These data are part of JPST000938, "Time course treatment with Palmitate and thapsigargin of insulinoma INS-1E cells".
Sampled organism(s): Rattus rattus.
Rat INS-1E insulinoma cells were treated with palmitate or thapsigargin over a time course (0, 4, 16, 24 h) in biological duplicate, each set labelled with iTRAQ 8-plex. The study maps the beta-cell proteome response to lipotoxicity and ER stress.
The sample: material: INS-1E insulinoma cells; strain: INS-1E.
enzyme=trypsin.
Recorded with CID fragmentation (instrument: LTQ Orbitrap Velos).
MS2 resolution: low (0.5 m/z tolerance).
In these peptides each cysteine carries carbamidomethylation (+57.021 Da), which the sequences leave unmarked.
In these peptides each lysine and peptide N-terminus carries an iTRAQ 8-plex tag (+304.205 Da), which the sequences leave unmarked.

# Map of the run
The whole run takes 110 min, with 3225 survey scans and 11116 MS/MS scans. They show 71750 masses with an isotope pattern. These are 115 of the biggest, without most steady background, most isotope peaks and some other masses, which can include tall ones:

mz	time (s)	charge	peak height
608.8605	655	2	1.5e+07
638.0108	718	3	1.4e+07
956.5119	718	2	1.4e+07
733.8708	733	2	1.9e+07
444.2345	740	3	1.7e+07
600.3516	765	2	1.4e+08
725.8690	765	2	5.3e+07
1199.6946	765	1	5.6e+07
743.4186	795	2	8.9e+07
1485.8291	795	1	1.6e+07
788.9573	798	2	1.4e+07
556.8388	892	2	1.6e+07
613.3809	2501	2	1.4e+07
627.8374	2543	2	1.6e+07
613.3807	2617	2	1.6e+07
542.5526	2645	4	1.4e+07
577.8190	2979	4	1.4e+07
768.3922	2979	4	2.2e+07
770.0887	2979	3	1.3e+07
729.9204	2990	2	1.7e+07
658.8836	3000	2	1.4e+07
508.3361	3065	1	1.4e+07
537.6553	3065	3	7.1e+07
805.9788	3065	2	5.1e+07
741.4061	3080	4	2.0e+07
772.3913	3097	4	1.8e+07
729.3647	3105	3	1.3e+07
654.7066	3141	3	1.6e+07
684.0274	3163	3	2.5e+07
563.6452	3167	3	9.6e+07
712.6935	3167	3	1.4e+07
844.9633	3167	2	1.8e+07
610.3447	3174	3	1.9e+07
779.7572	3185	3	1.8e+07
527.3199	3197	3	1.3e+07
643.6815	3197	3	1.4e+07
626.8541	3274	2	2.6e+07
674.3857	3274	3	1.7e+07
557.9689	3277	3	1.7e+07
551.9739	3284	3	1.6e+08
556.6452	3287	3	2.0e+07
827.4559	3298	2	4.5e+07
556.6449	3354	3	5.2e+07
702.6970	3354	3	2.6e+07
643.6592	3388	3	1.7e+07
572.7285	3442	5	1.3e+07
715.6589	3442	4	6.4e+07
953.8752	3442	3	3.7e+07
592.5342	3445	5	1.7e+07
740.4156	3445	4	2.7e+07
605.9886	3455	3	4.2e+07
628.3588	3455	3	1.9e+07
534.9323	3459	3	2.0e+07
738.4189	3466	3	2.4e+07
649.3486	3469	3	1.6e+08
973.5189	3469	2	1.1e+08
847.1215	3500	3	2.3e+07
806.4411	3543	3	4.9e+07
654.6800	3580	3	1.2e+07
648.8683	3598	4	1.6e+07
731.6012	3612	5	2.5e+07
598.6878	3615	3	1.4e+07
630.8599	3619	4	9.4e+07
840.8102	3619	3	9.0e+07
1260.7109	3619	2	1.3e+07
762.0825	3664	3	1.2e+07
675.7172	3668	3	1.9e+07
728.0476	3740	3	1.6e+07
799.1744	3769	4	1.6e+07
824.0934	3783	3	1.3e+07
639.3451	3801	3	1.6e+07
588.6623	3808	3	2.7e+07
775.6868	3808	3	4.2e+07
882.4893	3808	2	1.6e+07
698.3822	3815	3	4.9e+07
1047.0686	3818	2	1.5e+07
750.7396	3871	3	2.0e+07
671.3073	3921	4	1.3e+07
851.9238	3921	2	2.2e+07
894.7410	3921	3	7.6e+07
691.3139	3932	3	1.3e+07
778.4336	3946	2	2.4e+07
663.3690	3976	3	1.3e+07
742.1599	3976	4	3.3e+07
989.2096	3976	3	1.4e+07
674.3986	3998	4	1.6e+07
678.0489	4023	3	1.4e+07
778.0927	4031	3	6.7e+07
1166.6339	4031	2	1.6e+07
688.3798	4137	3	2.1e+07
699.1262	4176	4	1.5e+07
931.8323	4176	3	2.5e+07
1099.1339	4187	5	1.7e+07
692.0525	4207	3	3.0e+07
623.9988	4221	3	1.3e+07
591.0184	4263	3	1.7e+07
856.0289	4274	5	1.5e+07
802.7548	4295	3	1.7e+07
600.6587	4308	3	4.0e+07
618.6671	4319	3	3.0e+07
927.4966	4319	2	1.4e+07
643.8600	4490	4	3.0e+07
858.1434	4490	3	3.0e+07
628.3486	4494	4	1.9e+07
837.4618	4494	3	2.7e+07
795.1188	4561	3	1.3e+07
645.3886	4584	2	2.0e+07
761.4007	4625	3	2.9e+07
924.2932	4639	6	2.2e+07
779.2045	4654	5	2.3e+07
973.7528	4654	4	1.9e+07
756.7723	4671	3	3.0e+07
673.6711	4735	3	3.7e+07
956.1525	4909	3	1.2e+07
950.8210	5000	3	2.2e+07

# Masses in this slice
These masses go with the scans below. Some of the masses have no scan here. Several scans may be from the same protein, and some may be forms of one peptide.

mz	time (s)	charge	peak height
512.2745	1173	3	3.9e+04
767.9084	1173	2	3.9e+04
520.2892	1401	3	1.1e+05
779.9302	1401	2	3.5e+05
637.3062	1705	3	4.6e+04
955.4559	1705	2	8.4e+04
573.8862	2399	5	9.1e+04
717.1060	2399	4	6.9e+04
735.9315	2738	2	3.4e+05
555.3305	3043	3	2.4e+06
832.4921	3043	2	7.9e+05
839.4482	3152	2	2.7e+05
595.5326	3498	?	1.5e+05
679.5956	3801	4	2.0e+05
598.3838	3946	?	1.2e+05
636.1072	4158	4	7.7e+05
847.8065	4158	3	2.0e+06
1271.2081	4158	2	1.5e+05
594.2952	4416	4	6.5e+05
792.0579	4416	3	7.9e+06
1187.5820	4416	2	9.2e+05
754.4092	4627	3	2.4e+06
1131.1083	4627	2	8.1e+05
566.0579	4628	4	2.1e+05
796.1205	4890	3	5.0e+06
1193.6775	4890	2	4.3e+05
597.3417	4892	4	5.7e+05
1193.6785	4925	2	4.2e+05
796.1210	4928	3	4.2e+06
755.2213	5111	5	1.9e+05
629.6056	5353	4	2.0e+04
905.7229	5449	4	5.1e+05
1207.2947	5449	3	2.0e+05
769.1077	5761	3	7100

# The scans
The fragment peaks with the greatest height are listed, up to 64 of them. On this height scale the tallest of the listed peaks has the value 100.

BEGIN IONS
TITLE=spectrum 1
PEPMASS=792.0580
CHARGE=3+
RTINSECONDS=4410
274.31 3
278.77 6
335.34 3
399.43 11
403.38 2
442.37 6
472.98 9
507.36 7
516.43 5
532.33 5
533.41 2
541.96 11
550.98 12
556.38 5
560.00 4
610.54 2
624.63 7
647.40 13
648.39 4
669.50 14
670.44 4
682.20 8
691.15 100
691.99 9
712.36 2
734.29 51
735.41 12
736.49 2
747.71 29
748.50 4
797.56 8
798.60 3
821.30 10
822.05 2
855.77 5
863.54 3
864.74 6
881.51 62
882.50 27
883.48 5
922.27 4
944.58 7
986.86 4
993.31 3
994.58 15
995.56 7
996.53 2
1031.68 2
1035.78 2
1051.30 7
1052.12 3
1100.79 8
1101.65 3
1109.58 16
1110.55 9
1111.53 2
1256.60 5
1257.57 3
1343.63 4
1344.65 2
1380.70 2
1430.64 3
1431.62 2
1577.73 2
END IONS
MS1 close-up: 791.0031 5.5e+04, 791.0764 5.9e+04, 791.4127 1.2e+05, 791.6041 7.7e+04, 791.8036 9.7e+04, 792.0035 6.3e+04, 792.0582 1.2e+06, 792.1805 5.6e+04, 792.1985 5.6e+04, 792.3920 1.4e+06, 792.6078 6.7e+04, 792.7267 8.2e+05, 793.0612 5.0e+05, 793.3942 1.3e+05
Assignment: HNIQFSSFDIFSDEEVR
Conf.: very high, 99%
Competing matches: none close
Source protein: Glutaredoxin-3 (Glrx3, Q9JLZ1, Rattus norvegicus)
Ion assignments: 274.31: y2; 278.77: b2++; 335.34: b3++; 399.43: b4++; 403.38: y3; 442.37: b1; 472.98: b5++; 516.43: b6++; 532.33: y4; 533.41: y4 M+1; 550.98: b7-H2O++; 556.38: b2; 560.00: b7++; 647.40: y5; 648.39: y5 M+1; 669.50: b3; 670.44: b3 M+1; 682.20: b9-H2O++; 691.15: b9++; 734.29: y6; 735.41: y6 M+1; 747.71: b10++; 797.56: b4; 798.60: b4 M+1; 821.30: b11++; 863.54: y7-H2O; 864.74: b12++; 881.51: y7; 882.50: y7 M+1; 922.27: b13++; 944.58: b5; 994.58: y8; 995.56: y8 M+1; 1031.68: b6; 1051.30: b15++; 1100.79: b16++; 1109.58: y9; 1110.55: y9 M+1; 1256.60: y10; 1257.57: y10 M+1; 1343.63: y11; 1344.65: y11 M+1; 1380.70: b9; 1430.64: y12; 1431.62: y12 M+1; 1577.73: y13

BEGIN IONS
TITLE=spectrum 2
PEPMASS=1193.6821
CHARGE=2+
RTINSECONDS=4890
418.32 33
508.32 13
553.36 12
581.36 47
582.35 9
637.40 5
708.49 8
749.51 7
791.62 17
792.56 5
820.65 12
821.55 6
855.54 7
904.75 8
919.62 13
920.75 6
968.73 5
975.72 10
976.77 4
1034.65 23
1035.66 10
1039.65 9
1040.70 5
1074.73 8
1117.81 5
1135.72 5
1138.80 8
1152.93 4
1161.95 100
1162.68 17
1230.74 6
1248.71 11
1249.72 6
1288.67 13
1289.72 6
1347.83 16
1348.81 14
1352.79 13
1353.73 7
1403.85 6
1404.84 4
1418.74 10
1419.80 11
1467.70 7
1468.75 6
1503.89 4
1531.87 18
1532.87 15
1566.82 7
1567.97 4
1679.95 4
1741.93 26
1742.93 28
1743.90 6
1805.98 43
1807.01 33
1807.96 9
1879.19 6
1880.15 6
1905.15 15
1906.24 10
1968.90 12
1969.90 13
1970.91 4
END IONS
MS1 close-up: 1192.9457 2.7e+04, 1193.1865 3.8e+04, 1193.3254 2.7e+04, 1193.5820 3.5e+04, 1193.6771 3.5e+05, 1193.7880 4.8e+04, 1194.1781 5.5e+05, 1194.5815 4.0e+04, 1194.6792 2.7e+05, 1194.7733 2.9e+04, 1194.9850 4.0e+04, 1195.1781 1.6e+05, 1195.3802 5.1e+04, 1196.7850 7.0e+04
Assignment: LYPAAVDTIVAIM[+15.9949]AEGK
Conf.: very high, 99%
Competing matches: none close
Source protein: Malignant T-cell-amplified sequence 1 (Mcts1, Q4G009, Rattus norvegicus)
Ion assignments: 418.32: b1; 508.32: y2; 553.36: a2; 581.36: b2; 582.35: b2 M+1; 637.40: y3; 708.49: y4; 749.51: b4; 820.65: b5; 821.55: b5 M+1; 855.54: y5; 919.62: b6; 920.75: b6 M+1; 1034.65: b7; 1035.66: b7 M+1; 1039.65: y7; 1040.70: y7 M+1; 1135.72: b8; 1138.80: y8; 1230.74: b9-H2O; 1248.71: b9; 1249.72: b9 M+1; 1347.83: b10; 1348.81: b10 M+1; 1352.79: y10; 1353.73: y10 M+1; 1418.74: b11; 1419.80: b11 M+1; 1467.70: y11; 1468.75: y11 M+1; 1503.89: a12; 1531.87: b12; 1532.87: b12 M+1; 1566.82: y12; 1567.97: y12 M+1; 1805.98: y15; 1807.01: y15 M+1; 1879.19: b15; 1880.15: b15 M+1; 1968.90: y16; 1969.90: y16 M+1

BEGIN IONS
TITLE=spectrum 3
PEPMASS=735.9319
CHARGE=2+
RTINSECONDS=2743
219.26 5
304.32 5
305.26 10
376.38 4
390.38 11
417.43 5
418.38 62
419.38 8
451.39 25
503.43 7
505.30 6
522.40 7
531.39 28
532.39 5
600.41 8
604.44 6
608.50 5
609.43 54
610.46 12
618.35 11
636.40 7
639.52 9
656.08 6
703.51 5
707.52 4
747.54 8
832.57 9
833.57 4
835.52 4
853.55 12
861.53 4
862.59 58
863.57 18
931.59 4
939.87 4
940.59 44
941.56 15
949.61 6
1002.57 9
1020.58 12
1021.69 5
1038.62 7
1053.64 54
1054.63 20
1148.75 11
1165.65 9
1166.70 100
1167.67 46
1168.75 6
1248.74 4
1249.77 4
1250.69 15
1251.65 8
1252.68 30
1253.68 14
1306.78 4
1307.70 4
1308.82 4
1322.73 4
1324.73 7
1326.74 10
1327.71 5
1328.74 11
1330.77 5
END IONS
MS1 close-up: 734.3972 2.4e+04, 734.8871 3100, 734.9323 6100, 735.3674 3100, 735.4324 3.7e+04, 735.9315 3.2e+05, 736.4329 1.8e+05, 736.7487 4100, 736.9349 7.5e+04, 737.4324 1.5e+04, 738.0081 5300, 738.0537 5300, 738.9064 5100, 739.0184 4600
Assignment: LLSEDSAK
Conf.: very high, 99%
Competing matches: none close
Source protein: Elongin-A (Eloa, Q63187, Rattus norvegicus)
Ion assignments: 390.38: a1; 418.38: b1; 419.38: b1 M+1; 451.39: y1; 503.43: a2; 505.30: y2-NH3; 522.40: y2; 531.39: b2; 532.39: b2 M+1; 600.41: b3-H2O; 609.43: y3; 610.46: y3 M+1; 618.35: b3; 707.52: y4-NH3; 747.54: b4; 835.52: y5-H2O; 853.55: y5; 862.59: b5; 863.57: b5 M+1; 931.59: b6-H2O; 940.59: y6; 941.56: y6 M+1; 949.61: b6; 1002.57: b7-H2O; 1020.58: b7; 1021.69: b7 M+1; 1053.64: y7; 1054.63: y7 M+1

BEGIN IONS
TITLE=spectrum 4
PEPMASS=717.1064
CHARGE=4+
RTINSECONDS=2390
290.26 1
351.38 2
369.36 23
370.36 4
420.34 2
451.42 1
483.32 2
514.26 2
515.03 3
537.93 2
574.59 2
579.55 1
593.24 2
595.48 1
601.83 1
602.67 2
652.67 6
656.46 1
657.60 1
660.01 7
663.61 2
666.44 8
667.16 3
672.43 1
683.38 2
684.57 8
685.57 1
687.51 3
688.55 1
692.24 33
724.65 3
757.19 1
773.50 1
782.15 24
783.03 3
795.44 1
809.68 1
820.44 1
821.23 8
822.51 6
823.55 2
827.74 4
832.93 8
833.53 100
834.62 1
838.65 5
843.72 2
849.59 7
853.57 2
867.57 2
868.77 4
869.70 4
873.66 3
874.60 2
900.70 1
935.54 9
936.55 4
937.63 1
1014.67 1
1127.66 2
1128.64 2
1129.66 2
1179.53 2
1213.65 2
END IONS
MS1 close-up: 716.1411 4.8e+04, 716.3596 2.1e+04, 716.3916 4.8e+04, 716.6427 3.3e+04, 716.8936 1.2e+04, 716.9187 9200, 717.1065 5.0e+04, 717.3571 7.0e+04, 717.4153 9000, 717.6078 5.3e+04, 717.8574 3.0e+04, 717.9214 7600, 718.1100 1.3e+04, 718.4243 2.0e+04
Assignment: ERYPSHEDEDLPPRNEIDPPR
Conf.: very high, 98%
Competing matches: none close
Source protein: Serine/threonine-protein kinase BRSK2 (Brsk2, D3ZML2, Rattus norvegicus)
Ion assignments: 369.36: y3; 370.36: y3 M+1; 652.67: y11++; 660.01: b8++; 782.15: b10++; 833.53: b4-NH3 or b18+++; 838.65: b11++; 935.54: b13++

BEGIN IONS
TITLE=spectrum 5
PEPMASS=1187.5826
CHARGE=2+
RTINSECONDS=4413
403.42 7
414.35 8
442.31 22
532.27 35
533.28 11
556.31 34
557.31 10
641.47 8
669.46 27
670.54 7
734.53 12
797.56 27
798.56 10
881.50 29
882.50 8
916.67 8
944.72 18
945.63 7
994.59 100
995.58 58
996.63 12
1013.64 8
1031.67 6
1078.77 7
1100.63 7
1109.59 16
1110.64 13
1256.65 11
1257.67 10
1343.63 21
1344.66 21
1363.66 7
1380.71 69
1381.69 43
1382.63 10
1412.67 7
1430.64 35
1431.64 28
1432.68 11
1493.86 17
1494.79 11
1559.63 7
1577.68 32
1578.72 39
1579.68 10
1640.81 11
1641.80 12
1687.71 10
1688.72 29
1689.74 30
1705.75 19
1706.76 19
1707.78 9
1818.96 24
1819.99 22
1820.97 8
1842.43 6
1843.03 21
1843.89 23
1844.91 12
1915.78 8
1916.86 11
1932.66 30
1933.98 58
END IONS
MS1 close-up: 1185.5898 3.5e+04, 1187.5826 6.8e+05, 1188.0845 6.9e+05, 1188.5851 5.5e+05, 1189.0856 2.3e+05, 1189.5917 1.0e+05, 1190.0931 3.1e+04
Same neutral mass as scan 1, at another charge and at about the same time. Recurring here: that scan's y6, y7, y8, y9, y10, y11, y12 and y13.
Assignment: HNIQFSSFDIFSDEEVR
Conf.: very high, 99%
Competing matches: none close
Source protein: Glutaredoxin-3 (Glrx3, Q9JLZ1, Rattus norvegicus)
Ion assignments: 403.42: y3; 414.35: a1; 442.31: b1; 532.27: y4; 533.28: y4 M+1; 556.31: b2; 557.31: b2 M+1; 641.47: a3; 669.46: b3; 670.54: b3 M+1; 734.53: y6; 797.56: b4; 798.56: b4 M+1; 881.50: y7; 882.50: y7 M+1; 916.67: a5; 944.72: b5; 945.63: b5 M+1; 994.59: y8; 995.58: y8 M+1; 1013.64: b6-H2O; 1031.67: b6; 1100.63: b7-H2O; 1109.59: y9; 1110.64: y9 M+1; 1256.65: y10; 1257.67: y10 M+1; 1343.63: y11; 1344.66: y11 M+1; 1363.66: b9-NH3; 1380.71: b9; 1381.69: b9 M+1; 1412.67: y12-H2O; 1430.64: y12; 1431.64: y12 M+1; 1493.86: b10; 1494.79: b10 M+1; 1559.63: y13-H2O; 1577.68: y13; 1578.72: y13 M+1; 1640.81: b11; 1641.80: b11 M+1; 1687.71: y14-H2O; 1688.72: y14-NH3; 1689.74: y14-NH3 M+1; 1705.75: y14; 1706.76: y14 M+1; 1818.96: y15; 1819.99: y15 M+1; 1843.03: b13; 1843.89: b13 M+1

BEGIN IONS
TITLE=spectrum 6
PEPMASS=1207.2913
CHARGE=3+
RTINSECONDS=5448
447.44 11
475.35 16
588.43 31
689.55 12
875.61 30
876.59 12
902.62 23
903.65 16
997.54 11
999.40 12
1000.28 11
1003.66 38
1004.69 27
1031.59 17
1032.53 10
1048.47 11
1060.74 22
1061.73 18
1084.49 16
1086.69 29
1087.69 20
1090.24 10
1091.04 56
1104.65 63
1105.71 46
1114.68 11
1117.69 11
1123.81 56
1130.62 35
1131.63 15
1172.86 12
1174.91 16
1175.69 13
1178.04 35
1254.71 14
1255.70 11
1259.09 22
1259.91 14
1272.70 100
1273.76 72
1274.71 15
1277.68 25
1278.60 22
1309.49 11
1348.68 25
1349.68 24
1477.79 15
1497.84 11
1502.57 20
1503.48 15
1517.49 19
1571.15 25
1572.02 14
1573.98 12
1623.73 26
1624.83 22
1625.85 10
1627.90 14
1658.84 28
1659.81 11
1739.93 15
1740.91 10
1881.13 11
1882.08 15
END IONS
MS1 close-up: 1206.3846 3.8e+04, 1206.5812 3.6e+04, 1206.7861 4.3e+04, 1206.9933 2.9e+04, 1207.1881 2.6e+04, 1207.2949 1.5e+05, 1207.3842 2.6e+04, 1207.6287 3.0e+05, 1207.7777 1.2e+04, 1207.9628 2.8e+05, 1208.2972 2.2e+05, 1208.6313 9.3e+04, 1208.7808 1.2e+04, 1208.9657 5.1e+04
Assignment: GLLTGEQTPAPQELGSLFQAFVEREHQVYA
Conf.: very high, 99%
Competing matches: none close
Source protein: Secernin-2 (Scrn2, Q6AYR8, Rattus norvegicus)
Ion assignments: 447.44: a2; 475.35: b2; 588.43: b3; 689.55: b4; 875.61: b6; 876.59: b6 M+1; 902.62: y7; 903.65: y7 M+1; 997.54: y17++; 999.40: b17++; 1003.66: b7; 1004.69: b7 M+1; 1031.59: y8; 1032.53: y8 M+1; 1086.69: b8-H2O; 1087.69: b8-H2O M+1; 1104.65: b8; 1105.71: b8 M+1; 1130.62: y9; 1131.63: y9 M+1; 1174.91: y20++; 1178.04: b29+++; 1254.71: b10-H2O; 1259.09: y22++; 1272.70: b10; 1273.76: b10 M+1; 1277.68: y10; 1278.60: y10 M+1; 1309.49: y23++; 1348.68: y11; 1349.68: y11 M+1; 1497.84: b12; 1502.57: b25++; 1571.15: b26++; 1623.73: y13; 1624.83: y13 M+1; 1739.93: b14; 1740.91: b14 M+1

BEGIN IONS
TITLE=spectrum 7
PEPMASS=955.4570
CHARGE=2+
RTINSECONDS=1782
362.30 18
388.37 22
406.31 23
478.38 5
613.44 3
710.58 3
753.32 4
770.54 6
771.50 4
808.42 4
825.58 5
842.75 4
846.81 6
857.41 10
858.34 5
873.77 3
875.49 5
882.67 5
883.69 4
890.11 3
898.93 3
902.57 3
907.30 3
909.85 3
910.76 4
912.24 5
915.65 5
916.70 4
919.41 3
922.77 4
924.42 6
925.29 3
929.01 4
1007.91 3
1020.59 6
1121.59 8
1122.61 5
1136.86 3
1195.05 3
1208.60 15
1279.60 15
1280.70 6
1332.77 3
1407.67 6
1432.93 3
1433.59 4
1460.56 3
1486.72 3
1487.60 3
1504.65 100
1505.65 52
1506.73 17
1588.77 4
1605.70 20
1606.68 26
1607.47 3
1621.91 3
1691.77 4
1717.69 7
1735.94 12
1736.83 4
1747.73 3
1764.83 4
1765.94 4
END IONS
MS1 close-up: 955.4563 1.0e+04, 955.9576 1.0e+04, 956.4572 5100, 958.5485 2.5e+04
Assignment: TPQASTYSYETSDR
Conf.: very high, 99%
Competing matches: none close
Source protein: Microtubule-associated protein 1B (Map1b, P15205, Rattus norvegicus)
Ion assignments: 406.31: b1; 478.38: y4; 613.44: b3-H2O; 770.54: y6; 857.41: y7; 858.34: y7 M+1; 1020.59: y8; 1121.59: y9; 1208.60: y10; 1279.60: y11; 1280.70: y11 M+1; 1407.67: y12; 1486.72: y13-H2O; 1504.65: y13; 1505.65: y13 M+1; 1735.94: b13; 1736.83: b13 M+1

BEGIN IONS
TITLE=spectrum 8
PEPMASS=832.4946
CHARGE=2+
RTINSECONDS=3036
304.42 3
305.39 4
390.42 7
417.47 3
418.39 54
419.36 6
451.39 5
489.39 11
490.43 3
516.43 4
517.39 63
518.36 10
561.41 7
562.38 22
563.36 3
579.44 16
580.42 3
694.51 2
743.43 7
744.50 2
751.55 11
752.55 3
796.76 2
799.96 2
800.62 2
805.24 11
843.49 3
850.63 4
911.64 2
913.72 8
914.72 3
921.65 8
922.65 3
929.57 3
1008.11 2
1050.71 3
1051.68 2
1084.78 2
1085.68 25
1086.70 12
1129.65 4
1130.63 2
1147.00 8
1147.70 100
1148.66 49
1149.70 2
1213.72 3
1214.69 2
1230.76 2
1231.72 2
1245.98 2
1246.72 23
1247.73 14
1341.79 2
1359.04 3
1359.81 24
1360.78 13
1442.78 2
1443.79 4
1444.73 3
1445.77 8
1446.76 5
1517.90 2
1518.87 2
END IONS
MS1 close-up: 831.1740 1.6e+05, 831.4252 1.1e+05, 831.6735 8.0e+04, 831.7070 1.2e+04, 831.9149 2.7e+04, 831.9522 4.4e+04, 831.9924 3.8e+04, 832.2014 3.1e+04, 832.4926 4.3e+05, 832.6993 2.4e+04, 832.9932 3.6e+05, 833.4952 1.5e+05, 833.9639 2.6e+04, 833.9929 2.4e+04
Assignment: LVPEAVGDQK
Conf.: very high, 99%
Competing matches: none close
Source protein: Cysteine--tRNA ligase, cytoplasmic (Cars1, A6HYC6, Rattus norvegicus)
Ion assignments: 390.42: a1; 418.39: b1; 419.36: b1 M+1; 451.39: y1; 489.39: a2; 517.39: b2; 518.36: b2 M+1; 561.41: y2-H2O; 562.38: y2-NH3; 563.36: y2-NH3 M+1; 579.44: y2; 580.42: y2 M+1; 694.51: y3; 743.43: b4; 744.50: b4 M+1; 751.55: y4; 752.55: y4 M+1; 850.63: y5; 913.72: b6; 914.72: b6 M+1; 921.65: y6; 922.65: y6 M+1; 1050.71: y7; 1051.68: y7 M+1; 1085.68: b8; 1086.70: b8 M+1; 1129.65: y8-H2O; 1147.70: y8; 1148.66: y8 M+1; 1213.72: b9; 1214.69: b9 M+1; 1246.72: y9; 1247.73: y9 M+1

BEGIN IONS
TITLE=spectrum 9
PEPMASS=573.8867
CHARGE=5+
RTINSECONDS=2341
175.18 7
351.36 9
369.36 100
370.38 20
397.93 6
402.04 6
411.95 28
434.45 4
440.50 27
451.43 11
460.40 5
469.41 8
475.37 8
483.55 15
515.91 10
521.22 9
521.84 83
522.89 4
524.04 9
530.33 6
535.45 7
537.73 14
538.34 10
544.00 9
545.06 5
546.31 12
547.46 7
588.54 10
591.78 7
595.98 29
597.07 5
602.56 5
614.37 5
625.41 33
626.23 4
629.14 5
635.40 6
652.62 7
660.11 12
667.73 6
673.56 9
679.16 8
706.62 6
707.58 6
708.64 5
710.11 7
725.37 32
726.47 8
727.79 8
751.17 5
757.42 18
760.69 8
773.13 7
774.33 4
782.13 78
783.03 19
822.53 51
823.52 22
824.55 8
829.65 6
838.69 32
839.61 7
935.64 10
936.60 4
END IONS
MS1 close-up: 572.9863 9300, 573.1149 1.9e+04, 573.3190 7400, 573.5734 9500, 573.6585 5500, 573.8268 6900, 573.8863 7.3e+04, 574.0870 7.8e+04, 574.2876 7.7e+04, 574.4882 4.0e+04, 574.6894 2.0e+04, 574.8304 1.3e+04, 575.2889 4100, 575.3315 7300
Same neutral mass as scan 4, at another charge. The peaks in common include scan 4's b8++, b10++, b11++, b13++, y3 and y11++.
Assignment: ERYPSHEDEDLPPRNEIDPPR
Conf.: very high, 99%
Competing matches: none close
Source protein: Serine/threonine-protein kinase BRSK2 (Brsk2, D3ZML2, Rattus norvegicus)
Ion assignments: 175.18: y1; 369.36: y3; 370.38: y3 M+1; 434.45: b1; 469.41: b5++; 521.84: b10+++; 537.73: b6++; 595.98: y10++; 652.62: y11++; 660.11: b8++; 710.11: y12++; 725.37: a3; 757.42: b16+++; 782.13: b10++; 838.69: b11++; 935.64: b13++

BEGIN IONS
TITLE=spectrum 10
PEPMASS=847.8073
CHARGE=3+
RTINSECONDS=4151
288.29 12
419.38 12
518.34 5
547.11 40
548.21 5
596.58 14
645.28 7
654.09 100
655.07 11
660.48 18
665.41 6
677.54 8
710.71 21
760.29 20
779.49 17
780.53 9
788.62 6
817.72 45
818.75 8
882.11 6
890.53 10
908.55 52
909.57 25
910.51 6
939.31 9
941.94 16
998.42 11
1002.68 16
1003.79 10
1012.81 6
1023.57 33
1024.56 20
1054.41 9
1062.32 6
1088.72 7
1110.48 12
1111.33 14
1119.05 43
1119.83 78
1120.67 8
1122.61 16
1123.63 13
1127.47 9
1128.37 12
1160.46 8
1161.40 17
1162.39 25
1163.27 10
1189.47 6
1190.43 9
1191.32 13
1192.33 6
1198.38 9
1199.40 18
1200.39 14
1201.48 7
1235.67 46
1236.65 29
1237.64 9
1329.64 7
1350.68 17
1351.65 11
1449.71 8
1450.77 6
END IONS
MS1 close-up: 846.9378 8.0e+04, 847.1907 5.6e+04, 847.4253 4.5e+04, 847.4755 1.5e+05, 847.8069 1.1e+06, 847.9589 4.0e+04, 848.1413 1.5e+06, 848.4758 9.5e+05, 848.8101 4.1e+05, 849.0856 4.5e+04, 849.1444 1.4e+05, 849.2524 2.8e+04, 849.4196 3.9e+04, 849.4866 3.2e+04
Assignment: NQIKVDLVDENFTELR
Conf.: very high, 99%
Competing matches: none close
Source protein: Ubiquitin-conjugating enzyme E2 K (Ube2k, A0A8I6A356, Rattus norvegicus)
Ion assignments: 288.29: y2; 419.38: b1; 518.34: y4; 547.11: b4++; 596.58: b5++; 654.09: b6++; 660.48: b3; 665.41: y5; 710.71: b7++; 760.29: b8++; 779.49: y6; 780.53: y6 M+1; 817.72: b9++; 882.11: b10++; 890.53: y7-H2O; 908.55: y7; 909.57: y7 M+1; 939.31: b11++; 941.94: y13++; 998.42: y14++; 1012.81: b12++; 1023.57: y8; 1024.56: y8 M+1; 1062.32: y15++; 1122.61: y9; 1123.63: y9 M+1; 1235.67: y10; 1236.65: y10 M+1; 1350.68: y11; 1351.65: y11 M+1; 1449.71: y12; 1450.77: y12 M+1

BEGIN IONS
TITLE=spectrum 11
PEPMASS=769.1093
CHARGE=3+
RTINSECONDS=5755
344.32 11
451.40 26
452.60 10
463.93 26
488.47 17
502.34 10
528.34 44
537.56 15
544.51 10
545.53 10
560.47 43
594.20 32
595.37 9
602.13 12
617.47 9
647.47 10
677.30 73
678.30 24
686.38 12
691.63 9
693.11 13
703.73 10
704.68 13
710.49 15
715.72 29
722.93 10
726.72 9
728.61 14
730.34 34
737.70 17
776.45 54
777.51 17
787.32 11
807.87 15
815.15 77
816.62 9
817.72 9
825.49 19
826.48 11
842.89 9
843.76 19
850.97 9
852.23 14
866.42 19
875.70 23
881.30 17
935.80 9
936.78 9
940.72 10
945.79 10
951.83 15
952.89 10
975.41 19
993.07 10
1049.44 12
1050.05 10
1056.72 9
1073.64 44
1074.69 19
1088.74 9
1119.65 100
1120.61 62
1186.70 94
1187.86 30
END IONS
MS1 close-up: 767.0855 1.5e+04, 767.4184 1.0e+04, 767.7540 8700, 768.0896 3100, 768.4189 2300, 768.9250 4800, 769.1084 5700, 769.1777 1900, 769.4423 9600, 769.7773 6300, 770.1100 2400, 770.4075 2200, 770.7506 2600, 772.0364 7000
Assignment: QLAILTELPFVVPFEER
Conf.: very high, 99%
Competing matches: none close
Source protein: Ubiquitin-protein ligase E3C (Ube3c, D3ZHB7, Rattus norvegicus)
Ion assignments: 528.34: b2-H2O; 560.47: y9++; 594.20: b8++; 617.47: b3; 677.30: y5; 678.30: y5 M+1; 776.45: y6; 777.51: y6 M+1; 815.15: b12++; 1073.64: b7; 1074.69: b7 M+1; 1119.65: y9; 1120.61: y9 M+1; 1186.70: b8; 1187.86: b8 M+1

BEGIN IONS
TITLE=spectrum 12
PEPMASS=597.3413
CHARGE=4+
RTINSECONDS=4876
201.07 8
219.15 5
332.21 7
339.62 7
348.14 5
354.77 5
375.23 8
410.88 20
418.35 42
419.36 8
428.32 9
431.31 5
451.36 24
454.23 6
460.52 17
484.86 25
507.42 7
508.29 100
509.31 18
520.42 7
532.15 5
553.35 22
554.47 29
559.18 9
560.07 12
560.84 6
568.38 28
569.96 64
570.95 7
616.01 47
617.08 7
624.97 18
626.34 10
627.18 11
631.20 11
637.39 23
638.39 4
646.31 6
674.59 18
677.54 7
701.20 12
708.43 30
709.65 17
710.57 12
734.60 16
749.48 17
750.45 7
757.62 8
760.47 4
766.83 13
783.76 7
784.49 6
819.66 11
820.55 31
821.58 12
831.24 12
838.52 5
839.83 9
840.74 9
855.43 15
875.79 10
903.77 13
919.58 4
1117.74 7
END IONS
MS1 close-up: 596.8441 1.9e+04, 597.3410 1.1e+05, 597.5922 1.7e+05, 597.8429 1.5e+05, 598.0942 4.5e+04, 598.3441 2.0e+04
The same neutral mass as scan 2, in a different charge state and at about the same time. The peaks in common include that scan's b1, b4, b5, b6, y2, y3, y4 and y5.
Assignment: LYPAAVDTIVAIM[+15.9949]AEGK
Conf.: very high, 99%
Competing matches: none close
Source protein: Malignant T-cell-amplified sequence 1 (Mcts1, Q4G009, Rattus norvegicus)
Ion assignments: 354.77: y4++; 410.88: b5++; 418.35: b1; 419.36: b1 M+1; 428.32: y5++; 451.36: y1; 484.86: y6++; 508.29: y2; 509.31: y2 M+1; 520.42: y7++; 553.35: a2; 568.38: b8++; 569.96: y8++; 616.01: b9-H2O++; 624.97: b9++; 626.34: y9++; 637.39: y3; 638.39: y3 M+1; 674.59: b10++; 708.43: y4; 734.60: y11++; 749.48: b4; 750.45: b4 M+1; 757.62: b12-H2O++; 766.83: b12++; 819.66: y13++; 820.55: b5; 821.58: b5 M+1; 838.52: y5-NH3; 855.43: y5; 875.79: b14++; 903.77: y15++; 919.58: b6; 1117.74: b8-H2O

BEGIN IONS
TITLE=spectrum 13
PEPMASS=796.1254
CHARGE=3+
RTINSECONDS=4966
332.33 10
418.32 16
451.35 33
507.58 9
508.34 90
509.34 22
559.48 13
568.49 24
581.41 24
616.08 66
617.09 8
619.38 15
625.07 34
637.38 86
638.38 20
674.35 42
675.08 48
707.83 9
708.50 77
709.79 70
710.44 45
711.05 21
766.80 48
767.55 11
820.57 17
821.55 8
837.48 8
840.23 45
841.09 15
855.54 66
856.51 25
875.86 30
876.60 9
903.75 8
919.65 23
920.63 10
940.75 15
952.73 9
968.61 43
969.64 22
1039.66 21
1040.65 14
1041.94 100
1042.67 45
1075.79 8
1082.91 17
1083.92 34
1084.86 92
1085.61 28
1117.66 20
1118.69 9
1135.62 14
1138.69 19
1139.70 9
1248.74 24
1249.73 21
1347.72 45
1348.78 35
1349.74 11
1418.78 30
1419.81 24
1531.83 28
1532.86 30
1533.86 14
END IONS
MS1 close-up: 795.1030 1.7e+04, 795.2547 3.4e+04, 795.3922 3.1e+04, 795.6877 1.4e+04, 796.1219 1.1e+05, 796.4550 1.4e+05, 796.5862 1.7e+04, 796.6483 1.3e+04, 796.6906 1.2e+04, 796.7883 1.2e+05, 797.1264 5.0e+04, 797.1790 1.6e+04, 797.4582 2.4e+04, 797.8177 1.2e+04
The same neutral mass as scan 2, in a different charge state. Shared peaks include that scan's b11, b12, y2, y3, y4, y5, y7 and y8.
Assignment: LYPAAVDTIVAIM[+15.9949]AEGK
Conf.: high, 90%
Competing matches: none close
Source protein: Malignant T-cell-amplified sequence 1 (Mcts1, Q4G009, Rattus norvegicus)
Ion assignments: 418.32: b1; 451.35: y1; 508.34: y2; 509.34: y2 M+1; 559.48: b8-H2O++; 568.49: b8++; 581.41: b2; 616.08: b9-H2O++; 619.38: y3-H2O; 625.07: b9++; 637.38: y3; 638.38: y3 M+1; 674.35: b10++; 708.50: y4; 709.79: b11++; 766.80: b12++; 820.57: b5; 821.55: b5 M+1; 837.48: y5-H2O; 840.23: b13++; 855.54: y5; 856.51: y5 M+1; 875.86: b14++; 903.75: y15++; 919.65: b6; 920.63: b6 M+1; 968.61: y6 or b16++; 1039.66: y7; 1040.65: y7 M+1; 1117.66: b8-H2O; 1118.69: b8-H2O M+1; 1135.62: b8; 1138.69: y8; 1139.70: y8 M+1; 1248.74: b9; 1249.73: b9 M+1; 1347.72: b10; 1348.78: b10 M+1; 1418.78: b11; 1419.81: b11 M+1; 1531.83: b12; 1532.86: b12 M+1

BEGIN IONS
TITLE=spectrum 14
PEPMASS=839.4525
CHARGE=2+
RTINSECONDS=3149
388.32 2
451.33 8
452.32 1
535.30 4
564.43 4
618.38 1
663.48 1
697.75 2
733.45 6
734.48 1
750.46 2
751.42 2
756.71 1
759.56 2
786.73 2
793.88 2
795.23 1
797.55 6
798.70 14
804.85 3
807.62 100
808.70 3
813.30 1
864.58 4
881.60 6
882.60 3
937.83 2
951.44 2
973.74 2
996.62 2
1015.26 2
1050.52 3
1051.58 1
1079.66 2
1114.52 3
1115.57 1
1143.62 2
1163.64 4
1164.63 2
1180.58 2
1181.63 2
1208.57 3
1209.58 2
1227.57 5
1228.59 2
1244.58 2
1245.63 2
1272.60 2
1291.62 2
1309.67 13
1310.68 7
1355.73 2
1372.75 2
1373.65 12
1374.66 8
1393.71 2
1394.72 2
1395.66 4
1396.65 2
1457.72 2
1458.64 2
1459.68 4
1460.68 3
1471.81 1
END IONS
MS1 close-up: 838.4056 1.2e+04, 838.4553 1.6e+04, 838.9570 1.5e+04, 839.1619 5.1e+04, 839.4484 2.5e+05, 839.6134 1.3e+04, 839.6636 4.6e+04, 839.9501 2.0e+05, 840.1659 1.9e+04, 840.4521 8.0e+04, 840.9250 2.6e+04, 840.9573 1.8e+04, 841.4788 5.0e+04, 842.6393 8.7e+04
Assignment: TEM[+15.9949]DW[+31.9898]VLK
Conf.: low, 40%
Competing matches: anything else (low, 60%)
Source protein: Heterogeneous nuclear ribonucleoprotein F (Hnrnpf, Q794E4, Rattus norvegicus), if the peptide is right
Ion assignments: 451.33: y1; 452.32: y1 M+1; 535.30: b2; 564.43: y2; 663.48: y3; 797.55: b4; 864.58: y4-NH3; 881.60: y4; 882.60: y4 M+1; 1114.52: b6; 1115.57: b6 M+1; 1227.57: b7; 1228.59: b7 M+1

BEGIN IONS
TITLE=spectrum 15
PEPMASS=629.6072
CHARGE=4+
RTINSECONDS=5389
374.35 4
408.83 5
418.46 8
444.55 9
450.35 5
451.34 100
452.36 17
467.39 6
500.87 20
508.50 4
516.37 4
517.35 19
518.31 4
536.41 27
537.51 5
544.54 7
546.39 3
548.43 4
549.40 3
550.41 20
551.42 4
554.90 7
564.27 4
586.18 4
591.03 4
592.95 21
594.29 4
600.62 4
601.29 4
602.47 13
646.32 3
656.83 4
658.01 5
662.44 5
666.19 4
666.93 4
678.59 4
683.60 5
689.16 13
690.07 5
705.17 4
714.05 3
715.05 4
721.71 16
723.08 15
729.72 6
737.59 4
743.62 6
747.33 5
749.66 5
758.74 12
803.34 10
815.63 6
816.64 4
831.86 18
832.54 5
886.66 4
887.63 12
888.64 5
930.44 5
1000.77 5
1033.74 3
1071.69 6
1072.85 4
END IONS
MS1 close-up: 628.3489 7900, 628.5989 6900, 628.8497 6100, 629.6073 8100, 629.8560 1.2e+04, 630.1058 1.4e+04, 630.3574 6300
Assignment: no reliable match

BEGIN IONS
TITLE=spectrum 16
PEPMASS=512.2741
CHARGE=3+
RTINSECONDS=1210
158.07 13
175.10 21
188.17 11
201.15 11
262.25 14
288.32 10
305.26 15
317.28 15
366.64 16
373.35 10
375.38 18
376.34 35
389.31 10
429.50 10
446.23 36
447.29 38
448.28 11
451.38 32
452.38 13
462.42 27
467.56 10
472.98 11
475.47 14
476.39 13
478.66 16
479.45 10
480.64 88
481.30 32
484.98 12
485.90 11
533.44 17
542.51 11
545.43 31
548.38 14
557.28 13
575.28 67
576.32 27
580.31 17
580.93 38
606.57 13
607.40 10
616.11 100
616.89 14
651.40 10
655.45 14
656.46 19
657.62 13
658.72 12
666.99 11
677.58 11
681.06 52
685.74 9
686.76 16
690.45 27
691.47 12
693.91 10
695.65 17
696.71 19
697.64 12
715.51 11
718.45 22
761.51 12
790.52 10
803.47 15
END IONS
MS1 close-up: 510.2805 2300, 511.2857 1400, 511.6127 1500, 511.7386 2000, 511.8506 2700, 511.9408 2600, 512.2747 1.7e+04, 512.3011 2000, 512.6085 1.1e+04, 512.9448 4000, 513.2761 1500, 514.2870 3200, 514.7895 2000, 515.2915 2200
Assignment: AAERIDEAAER
Conf.: very high, 99%
Competing matches: none close
Source protein: Xaa-Arg dipeptidase (Pm20d2, D4AAB5, Rattus norvegicus)
Ion assignments: 158.07: y1-NH3; 175.10: y1; 288.32: y5++; 376.34: b1; 446.23: y4; 447.29: b2; 448.28: b2 M+1; 480.64: b6++ or y8++; 545.43: b7++; 548.38: a3; 575.28: y5; 580.31: y10++; 580.93: b8++; 616.11: b9++; 681.06: b10++; 803.47: y7

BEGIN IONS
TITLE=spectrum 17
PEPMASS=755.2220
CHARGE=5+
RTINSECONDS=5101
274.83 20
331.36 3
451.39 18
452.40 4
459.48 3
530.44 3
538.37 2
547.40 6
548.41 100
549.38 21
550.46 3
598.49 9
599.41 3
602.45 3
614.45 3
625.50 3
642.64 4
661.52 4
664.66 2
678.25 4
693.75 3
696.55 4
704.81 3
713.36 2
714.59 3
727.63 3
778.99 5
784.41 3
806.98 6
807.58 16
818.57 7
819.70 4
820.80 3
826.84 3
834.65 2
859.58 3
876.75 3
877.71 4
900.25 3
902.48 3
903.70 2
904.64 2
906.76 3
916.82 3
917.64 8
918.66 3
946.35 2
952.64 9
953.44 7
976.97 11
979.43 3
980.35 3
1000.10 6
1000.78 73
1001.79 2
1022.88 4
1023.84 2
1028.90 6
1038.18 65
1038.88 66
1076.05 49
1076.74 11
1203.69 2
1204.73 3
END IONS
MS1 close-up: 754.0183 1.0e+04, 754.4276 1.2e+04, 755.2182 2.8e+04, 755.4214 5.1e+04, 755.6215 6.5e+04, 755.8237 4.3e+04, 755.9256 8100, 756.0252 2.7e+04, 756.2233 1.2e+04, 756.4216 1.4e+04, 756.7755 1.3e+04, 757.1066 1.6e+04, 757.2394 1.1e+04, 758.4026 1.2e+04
Assignment: LEAEAVPEVSEKYEISSVPTFLFFK
Conf.: moderate, 70%
Competing matches: anything else (very low, 30%)
Source protein: Glutaredoxin-3 (Glrx3, Q9JLZ1, Rattus norvegicus), if the peptide is right
Ion assignments: 451.39: y1; 452.40: y1 M+1; 547.40: b2; 598.49: y2; 599.41: y2 M+1; 602.45: y7++; 818.57: b5; 819.70: b5 M+1; 917.64: b6; 918.66: b6 M+1; 952.64: y19+++; 1076.05: y23+++

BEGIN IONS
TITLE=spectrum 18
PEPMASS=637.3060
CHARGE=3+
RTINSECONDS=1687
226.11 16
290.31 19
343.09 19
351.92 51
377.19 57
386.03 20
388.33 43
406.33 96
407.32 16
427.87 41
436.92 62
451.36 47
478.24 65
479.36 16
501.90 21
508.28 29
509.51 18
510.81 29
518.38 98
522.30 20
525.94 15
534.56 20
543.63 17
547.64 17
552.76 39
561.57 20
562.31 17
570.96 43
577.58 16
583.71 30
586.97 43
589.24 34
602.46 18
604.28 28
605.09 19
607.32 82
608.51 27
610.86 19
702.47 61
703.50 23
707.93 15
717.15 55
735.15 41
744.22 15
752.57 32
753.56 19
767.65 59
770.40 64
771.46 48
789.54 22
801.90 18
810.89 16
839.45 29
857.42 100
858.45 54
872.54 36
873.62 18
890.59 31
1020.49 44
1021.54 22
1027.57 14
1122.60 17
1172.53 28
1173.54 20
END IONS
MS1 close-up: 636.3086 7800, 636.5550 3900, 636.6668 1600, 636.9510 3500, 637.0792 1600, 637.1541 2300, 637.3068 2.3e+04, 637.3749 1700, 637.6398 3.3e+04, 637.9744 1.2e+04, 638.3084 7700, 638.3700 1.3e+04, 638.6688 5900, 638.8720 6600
Same neutral mass as scan 7, at another charge, but 2 min earlier. Shared peaks include scan 7's b1, y4, y6, y7 and y8.
Assignment: TPQASTYSYETSDR
Conf.: very high, 99%
Competing matches: none close
Source protein: Microtubule-associated protein 1B (Map1b, P15205, Rattus norvegicus)
Ion assignments: 290.31: y2; 377.19: y3; 406.33: b1; 407.32: b1 M+1; 478.24: y4; 479.36: y4 M+1; 501.90: y8-H2O++; 510.81: y8++; 518.38: b7-H2O++; 561.57: y9++; 570.96: b8++; 607.32: y5; 608.51: y5 M+1; 702.47: b4; 703.50: b4 M+1; 707.93: b10-H2O++; 717.15: b10++; 767.65: b11++; 770.40: y6; 789.54: b5; 801.90: b12-H2O++; 810.89: b12++; 839.45: y7-H2O; 857.42: y7; 858.45: y7 M+1; 872.54: b6-H2O; 873.62: b6-H2O M+1; 890.59: b6; 1020.49: y8; 1021.54: y8 M+1; 1122.60: b8-H2O

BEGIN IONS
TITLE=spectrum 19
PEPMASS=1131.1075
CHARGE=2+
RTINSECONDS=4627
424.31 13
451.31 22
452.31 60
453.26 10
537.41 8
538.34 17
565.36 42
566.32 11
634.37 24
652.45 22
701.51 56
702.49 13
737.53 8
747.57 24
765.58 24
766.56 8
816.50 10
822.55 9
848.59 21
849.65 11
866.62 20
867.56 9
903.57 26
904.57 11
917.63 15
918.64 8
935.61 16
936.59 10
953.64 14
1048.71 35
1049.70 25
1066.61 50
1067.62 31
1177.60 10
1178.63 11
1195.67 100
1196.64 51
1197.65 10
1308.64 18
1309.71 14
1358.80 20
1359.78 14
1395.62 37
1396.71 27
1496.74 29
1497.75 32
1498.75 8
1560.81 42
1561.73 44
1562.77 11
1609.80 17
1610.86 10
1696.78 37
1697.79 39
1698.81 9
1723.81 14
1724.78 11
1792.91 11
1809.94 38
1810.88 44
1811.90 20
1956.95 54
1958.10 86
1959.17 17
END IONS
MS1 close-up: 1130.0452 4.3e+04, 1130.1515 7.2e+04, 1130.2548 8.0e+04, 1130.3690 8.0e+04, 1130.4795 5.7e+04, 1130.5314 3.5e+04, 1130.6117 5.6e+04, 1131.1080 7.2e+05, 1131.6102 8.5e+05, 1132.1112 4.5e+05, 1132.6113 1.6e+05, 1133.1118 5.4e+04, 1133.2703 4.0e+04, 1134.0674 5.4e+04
Assignment: FISLTSLEYSDYSK
Conf.: very high, 99%
Competing matches: none close
Source protein: Translation initiation factor eIF2B subunit alpha (Eif2b1, Q64270, Rattus norvegicus)
Ion assignments: 424.31: a1; 451.31: y1; 452.31: b1; 453.26: b1 M+1; 537.41: a2; 538.34: y2; 565.36: b2; 566.32: b2 M+1; 634.37: b3-H2O; 652.45: b3; 701.51: y3; 702.49: y3 M+1; 737.53: a4; 747.57: b4-H2O; 765.58: b4; 766.56: b4 M+1; 816.50: y4; 848.59: b5-H2O; 849.65: b5-H2O M+1; 866.62: b5; 867.56: b5 M+1; 903.57: y5; 904.57: y5 M+1; 935.61: b6-H2O; 936.59: b6-H2O M+1; 953.64: b6; 1048.71: b7-H2O; 1049.70: b7-H2O M+1; 1066.61: b7 or y6; 1177.60: y7-H2O or b8-H2O; 1178.63: y7-NH3 or b8-NH3; 1195.67: y7 or b8; 1308.64: y8; 1309.71: y8 M+1; 1358.80: b9; 1359.78: b9 M+1; 1395.62: y9; 1396.71: y9 M+1; 1496.74: y10; 1497.75: y10 M+1; 1560.81: b11; 1561.73: b11 M+1; 1609.80: y11; 1610.86: y11 M+1; 1696.78: y12; 1697.79: y12 M+1; 1723.81: b12; 1724.78: b12 M+1; 1792.91: b13-H2O or y13-NH3; 1809.94: y13

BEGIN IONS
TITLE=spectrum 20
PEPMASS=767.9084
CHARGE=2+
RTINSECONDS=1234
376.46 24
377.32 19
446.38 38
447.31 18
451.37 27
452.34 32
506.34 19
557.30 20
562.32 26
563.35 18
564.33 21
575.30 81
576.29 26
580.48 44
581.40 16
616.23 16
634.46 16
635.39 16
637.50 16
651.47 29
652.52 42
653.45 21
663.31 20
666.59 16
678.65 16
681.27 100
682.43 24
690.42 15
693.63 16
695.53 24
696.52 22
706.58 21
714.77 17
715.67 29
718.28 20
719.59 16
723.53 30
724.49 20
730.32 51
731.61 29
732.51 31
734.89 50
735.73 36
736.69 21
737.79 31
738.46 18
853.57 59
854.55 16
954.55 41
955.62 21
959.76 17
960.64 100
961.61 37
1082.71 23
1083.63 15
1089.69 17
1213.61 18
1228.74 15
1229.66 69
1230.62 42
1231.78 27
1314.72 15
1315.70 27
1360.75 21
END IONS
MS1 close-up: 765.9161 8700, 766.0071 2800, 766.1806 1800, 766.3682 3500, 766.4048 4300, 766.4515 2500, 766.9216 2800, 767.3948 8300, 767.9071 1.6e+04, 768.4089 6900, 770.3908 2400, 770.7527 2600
The same neutral mass as scan 16, in a different charge state and at about the same time. The peaks in common include that scan's b1, y4, y5 and y10++.
Assignment: AAERIDEAAER
Conf.: very high, 99%
Competing matches: none close
Source protein: Xaa-Arg dipeptidase (Pm20d2, D4AAB5, Rattus norvegicus)
Ion assignments: 376.46: b1; 446.38: y4; 557.30: y5-H2O; 575.30: y5; 576.29: y5 M+1; 580.48: y10++; 690.42: y6; 732.51: b4; 960.64: b6; 961.61: b6 M+1; 1089.69: b7; 1360.75: b10

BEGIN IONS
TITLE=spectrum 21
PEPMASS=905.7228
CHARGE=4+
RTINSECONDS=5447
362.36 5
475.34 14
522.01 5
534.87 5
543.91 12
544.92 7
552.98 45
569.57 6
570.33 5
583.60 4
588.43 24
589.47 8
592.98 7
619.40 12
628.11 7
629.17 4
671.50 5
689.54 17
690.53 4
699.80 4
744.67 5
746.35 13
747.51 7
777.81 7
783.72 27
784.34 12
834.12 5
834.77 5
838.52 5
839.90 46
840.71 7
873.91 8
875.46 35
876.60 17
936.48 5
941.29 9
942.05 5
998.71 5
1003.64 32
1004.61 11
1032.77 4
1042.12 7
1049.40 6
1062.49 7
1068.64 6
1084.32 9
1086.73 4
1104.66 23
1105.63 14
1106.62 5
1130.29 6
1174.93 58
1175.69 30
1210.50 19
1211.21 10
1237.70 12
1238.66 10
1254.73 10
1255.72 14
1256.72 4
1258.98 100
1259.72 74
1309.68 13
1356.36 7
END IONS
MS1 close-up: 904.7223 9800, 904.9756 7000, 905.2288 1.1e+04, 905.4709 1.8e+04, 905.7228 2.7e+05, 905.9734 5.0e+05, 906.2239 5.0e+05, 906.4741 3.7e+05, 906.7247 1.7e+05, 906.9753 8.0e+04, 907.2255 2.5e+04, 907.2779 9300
Same neutral mass as scan 6, at another charge and at about the same time. Recurring here: scan 6's b2, b3, b4, b6, b7, b8, y20++ and y22++.
Assignment: GLLTGEQTPAPQELGSLFQAFVEREHQVYA
Conf.: high, 90%
Competing matches: none close
Source protein: Secernin-2 (Scrn2, Q6AYR8, Rattus norvegicus)
Ion assignments: 362.36: b1; 475.34: b2; 552.98: b8++; 588.43: b3; 589.47: b3 M+1; 671.50: b4-H2O; 689.54: b4; 690.53: b4 M+1; 746.35: y6; 747.51: y6 M+1; 783.72: y20+++; 839.90: y22+++; 875.46: b6; 876.60: b6 M+1; 941.29: y16++; 1003.64: b7; 1004.61: b7 M+1; 1086.73: b8-H2O; 1104.66: b8; 1105.63: b8 M+1; 1174.93: y20++; 1210.50: y21++; 1254.73: b10-H2O; 1255.72: b10-NH3; 1256.72: b10-NH3 M+1; 1258.98: y22++

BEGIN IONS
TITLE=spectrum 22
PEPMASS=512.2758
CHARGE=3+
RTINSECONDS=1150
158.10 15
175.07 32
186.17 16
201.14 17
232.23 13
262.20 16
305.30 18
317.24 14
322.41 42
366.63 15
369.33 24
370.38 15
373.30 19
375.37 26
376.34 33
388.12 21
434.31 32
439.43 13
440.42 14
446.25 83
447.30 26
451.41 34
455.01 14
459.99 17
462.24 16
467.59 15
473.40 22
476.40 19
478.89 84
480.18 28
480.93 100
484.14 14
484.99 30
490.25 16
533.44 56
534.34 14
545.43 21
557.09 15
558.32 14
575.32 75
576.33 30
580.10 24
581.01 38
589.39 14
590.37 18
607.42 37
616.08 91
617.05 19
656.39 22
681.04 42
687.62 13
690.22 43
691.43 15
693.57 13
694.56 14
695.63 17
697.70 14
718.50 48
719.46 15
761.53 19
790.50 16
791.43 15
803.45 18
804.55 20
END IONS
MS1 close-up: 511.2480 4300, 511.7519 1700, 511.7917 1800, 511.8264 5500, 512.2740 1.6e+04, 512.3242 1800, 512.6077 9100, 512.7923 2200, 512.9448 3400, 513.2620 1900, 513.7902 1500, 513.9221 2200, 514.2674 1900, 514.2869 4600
Same neutral mass as scan 20, in a different charge state. Recurring here: that scan's b1, y4, y5 and y6.
Assignment: AAERIDEAAER
Conf.: very high, 99%
Competing matches: none close
Source protein: Xaa-Arg dipeptidase (Pm20d2, D4AAB5, Rattus norvegicus)
Ion assignments: 158.10: y1-NH3; 175.07: y1; 376.34: b1; 446.25: y4; 480.18: y8++; 480.93: b6++; 545.43: b7++; 575.32: y5; 581.01: b8++; 607.42: b9-H2O++; 681.04: b10++; 690.22: y6; 803.45: y7

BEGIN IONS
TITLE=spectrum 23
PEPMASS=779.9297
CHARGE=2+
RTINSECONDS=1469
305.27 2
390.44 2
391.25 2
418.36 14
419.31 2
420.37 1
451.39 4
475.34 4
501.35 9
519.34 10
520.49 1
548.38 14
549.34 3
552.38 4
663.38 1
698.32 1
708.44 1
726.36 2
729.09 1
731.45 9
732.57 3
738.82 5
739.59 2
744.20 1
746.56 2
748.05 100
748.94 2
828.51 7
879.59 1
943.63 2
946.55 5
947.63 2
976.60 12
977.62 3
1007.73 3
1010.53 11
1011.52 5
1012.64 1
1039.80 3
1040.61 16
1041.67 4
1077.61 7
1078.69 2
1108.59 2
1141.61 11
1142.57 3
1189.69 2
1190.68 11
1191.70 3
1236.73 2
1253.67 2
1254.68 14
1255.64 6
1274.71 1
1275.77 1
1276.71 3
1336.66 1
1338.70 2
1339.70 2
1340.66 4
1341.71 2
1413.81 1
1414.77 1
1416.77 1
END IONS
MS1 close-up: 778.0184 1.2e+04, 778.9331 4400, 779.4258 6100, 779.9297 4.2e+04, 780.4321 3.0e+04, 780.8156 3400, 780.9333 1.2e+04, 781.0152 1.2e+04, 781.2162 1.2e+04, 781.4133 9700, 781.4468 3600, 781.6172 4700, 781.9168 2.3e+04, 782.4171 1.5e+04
Assignment: LTPDM[+15.9949]ETK
Conf.: very high, 99%
Competing matches: none close
Source protein: Integrator complex subunit 3 (Ints3, D3ZUT9, Rattus norvegicus)
Ion assignments: 418.36: b1; 419.31: b1 M+1; 451.39: y1; 501.35: b2-H2O; 519.34: b2; 520.49: b2 M+1; 552.38: y2; 731.45: b4; 732.57: b4 M+1; 828.51: y4; 943.63: y5; 1007.73: b6; 1040.61: y6; 1041.67: y6 M+1; 1108.59: b7; 1141.61: y7; 1142.57: y7 M+1

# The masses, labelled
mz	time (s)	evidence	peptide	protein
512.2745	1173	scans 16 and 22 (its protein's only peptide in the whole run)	AAERIDEAAER	Pm20d2 (rests on one peptide)
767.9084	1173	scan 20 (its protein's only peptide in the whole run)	AAERIDEAAER	Pm20d2 (rests on one peptide)
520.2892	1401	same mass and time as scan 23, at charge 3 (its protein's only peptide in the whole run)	LTPDM[+15.9949]ETK	Ints3 (rests on one peptide)
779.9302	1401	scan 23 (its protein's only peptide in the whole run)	LTPDM[+15.9949]ETK	Ints3 (rests on one peptide)
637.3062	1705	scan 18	TPQASTYSYETSDR	Map1b
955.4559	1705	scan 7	TPQASTYSYETSDR	Map1b
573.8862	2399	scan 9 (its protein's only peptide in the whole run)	ERYPSHEDEDLPPRNEIDPPR	Brsk2 (rests on one peptide)
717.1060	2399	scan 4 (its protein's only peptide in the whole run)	ERYPSHEDEDLPPRNEIDPPR	Brsk2 (rests on one peptide)
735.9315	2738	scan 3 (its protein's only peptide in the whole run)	LLSEDSAK	Eloa (rests on one peptide)
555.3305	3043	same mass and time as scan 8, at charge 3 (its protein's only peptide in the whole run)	LVPEAVGDQK	Cars1 (rests on one peptide)
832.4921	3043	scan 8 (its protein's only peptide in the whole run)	LVPEAVGDQK	Cars1 (rests on one peptide)
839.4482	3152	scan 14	TEM[+15.9949]DW[+31.9898]VLK (only a guess)	Hnrnpf, if the peptide is right
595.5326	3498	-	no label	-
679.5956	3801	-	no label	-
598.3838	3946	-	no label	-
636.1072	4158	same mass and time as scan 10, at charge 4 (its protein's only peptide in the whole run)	NQIKVDLVDENFTELR	Ube2k (rests on one peptide)
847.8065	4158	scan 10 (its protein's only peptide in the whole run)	NQIKVDLVDENFTELR	Ube2k (rests on one peptide)
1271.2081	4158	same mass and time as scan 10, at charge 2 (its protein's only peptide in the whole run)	NQIKVDLVDENFTELR	Ube2k (rests on one peptide)
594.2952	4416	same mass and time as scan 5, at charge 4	HNIQFSSFDIFSDEEVR	Glrx3
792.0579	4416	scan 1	HNIQFSSFDIFSDEEVR	Glrx3
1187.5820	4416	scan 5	HNIQFSSFDIFSDEEVR	Glrx3
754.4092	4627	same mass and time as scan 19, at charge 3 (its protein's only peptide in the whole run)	FISLTSLEYSDYSK	Eif2b1 (rests on one peptide)
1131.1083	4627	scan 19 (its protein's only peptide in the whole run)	FISLTSLEYSDYSK	Eif2b1 (rests on one peptide)
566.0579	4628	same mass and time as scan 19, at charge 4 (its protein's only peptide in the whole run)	FISLTSLEYSDYSK	Eif2b1 (rests on one peptide)
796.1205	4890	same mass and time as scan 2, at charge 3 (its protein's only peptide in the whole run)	LYPAAVDTIVAIM[+15.9949]AEGK	Mcts1 (rests on one peptide)
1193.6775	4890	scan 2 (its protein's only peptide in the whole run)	LYPAAVDTIVAIM[+15.9949]AEGK	Mcts1 (rests on one peptide)
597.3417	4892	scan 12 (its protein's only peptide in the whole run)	LYPAAVDTIVAIM[+15.9949]AEGK	Mcts1 (rests on one peptide)
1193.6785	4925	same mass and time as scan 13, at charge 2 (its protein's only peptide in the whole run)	LYPAAVDTIVAIM[+15.9949]AEGK	Mcts1 (rests on one peptide)
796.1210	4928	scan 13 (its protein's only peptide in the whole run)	LYPAAVDTIVAIM[+15.9949]AEGK	Mcts1 (rests on one peptide)
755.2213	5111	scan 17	LEAEAVPEVSEKYEISSVPTFLFFK (uncertain)	Glrx3, if the peptide is right
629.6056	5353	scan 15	no label	-
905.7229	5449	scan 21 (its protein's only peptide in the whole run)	GLLTGEQTPAPQELGSLFQAFVEREHQVYA	Scrn2 (rests on one peptide)
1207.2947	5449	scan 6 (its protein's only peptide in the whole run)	GLLTGEQTPAPQELGSLFQAFVEREHQVYA	Scrn2 (rests on one peptide)
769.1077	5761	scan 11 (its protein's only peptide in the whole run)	QLAILTELPFVVPFEER	Ube3c (rests on one peptide)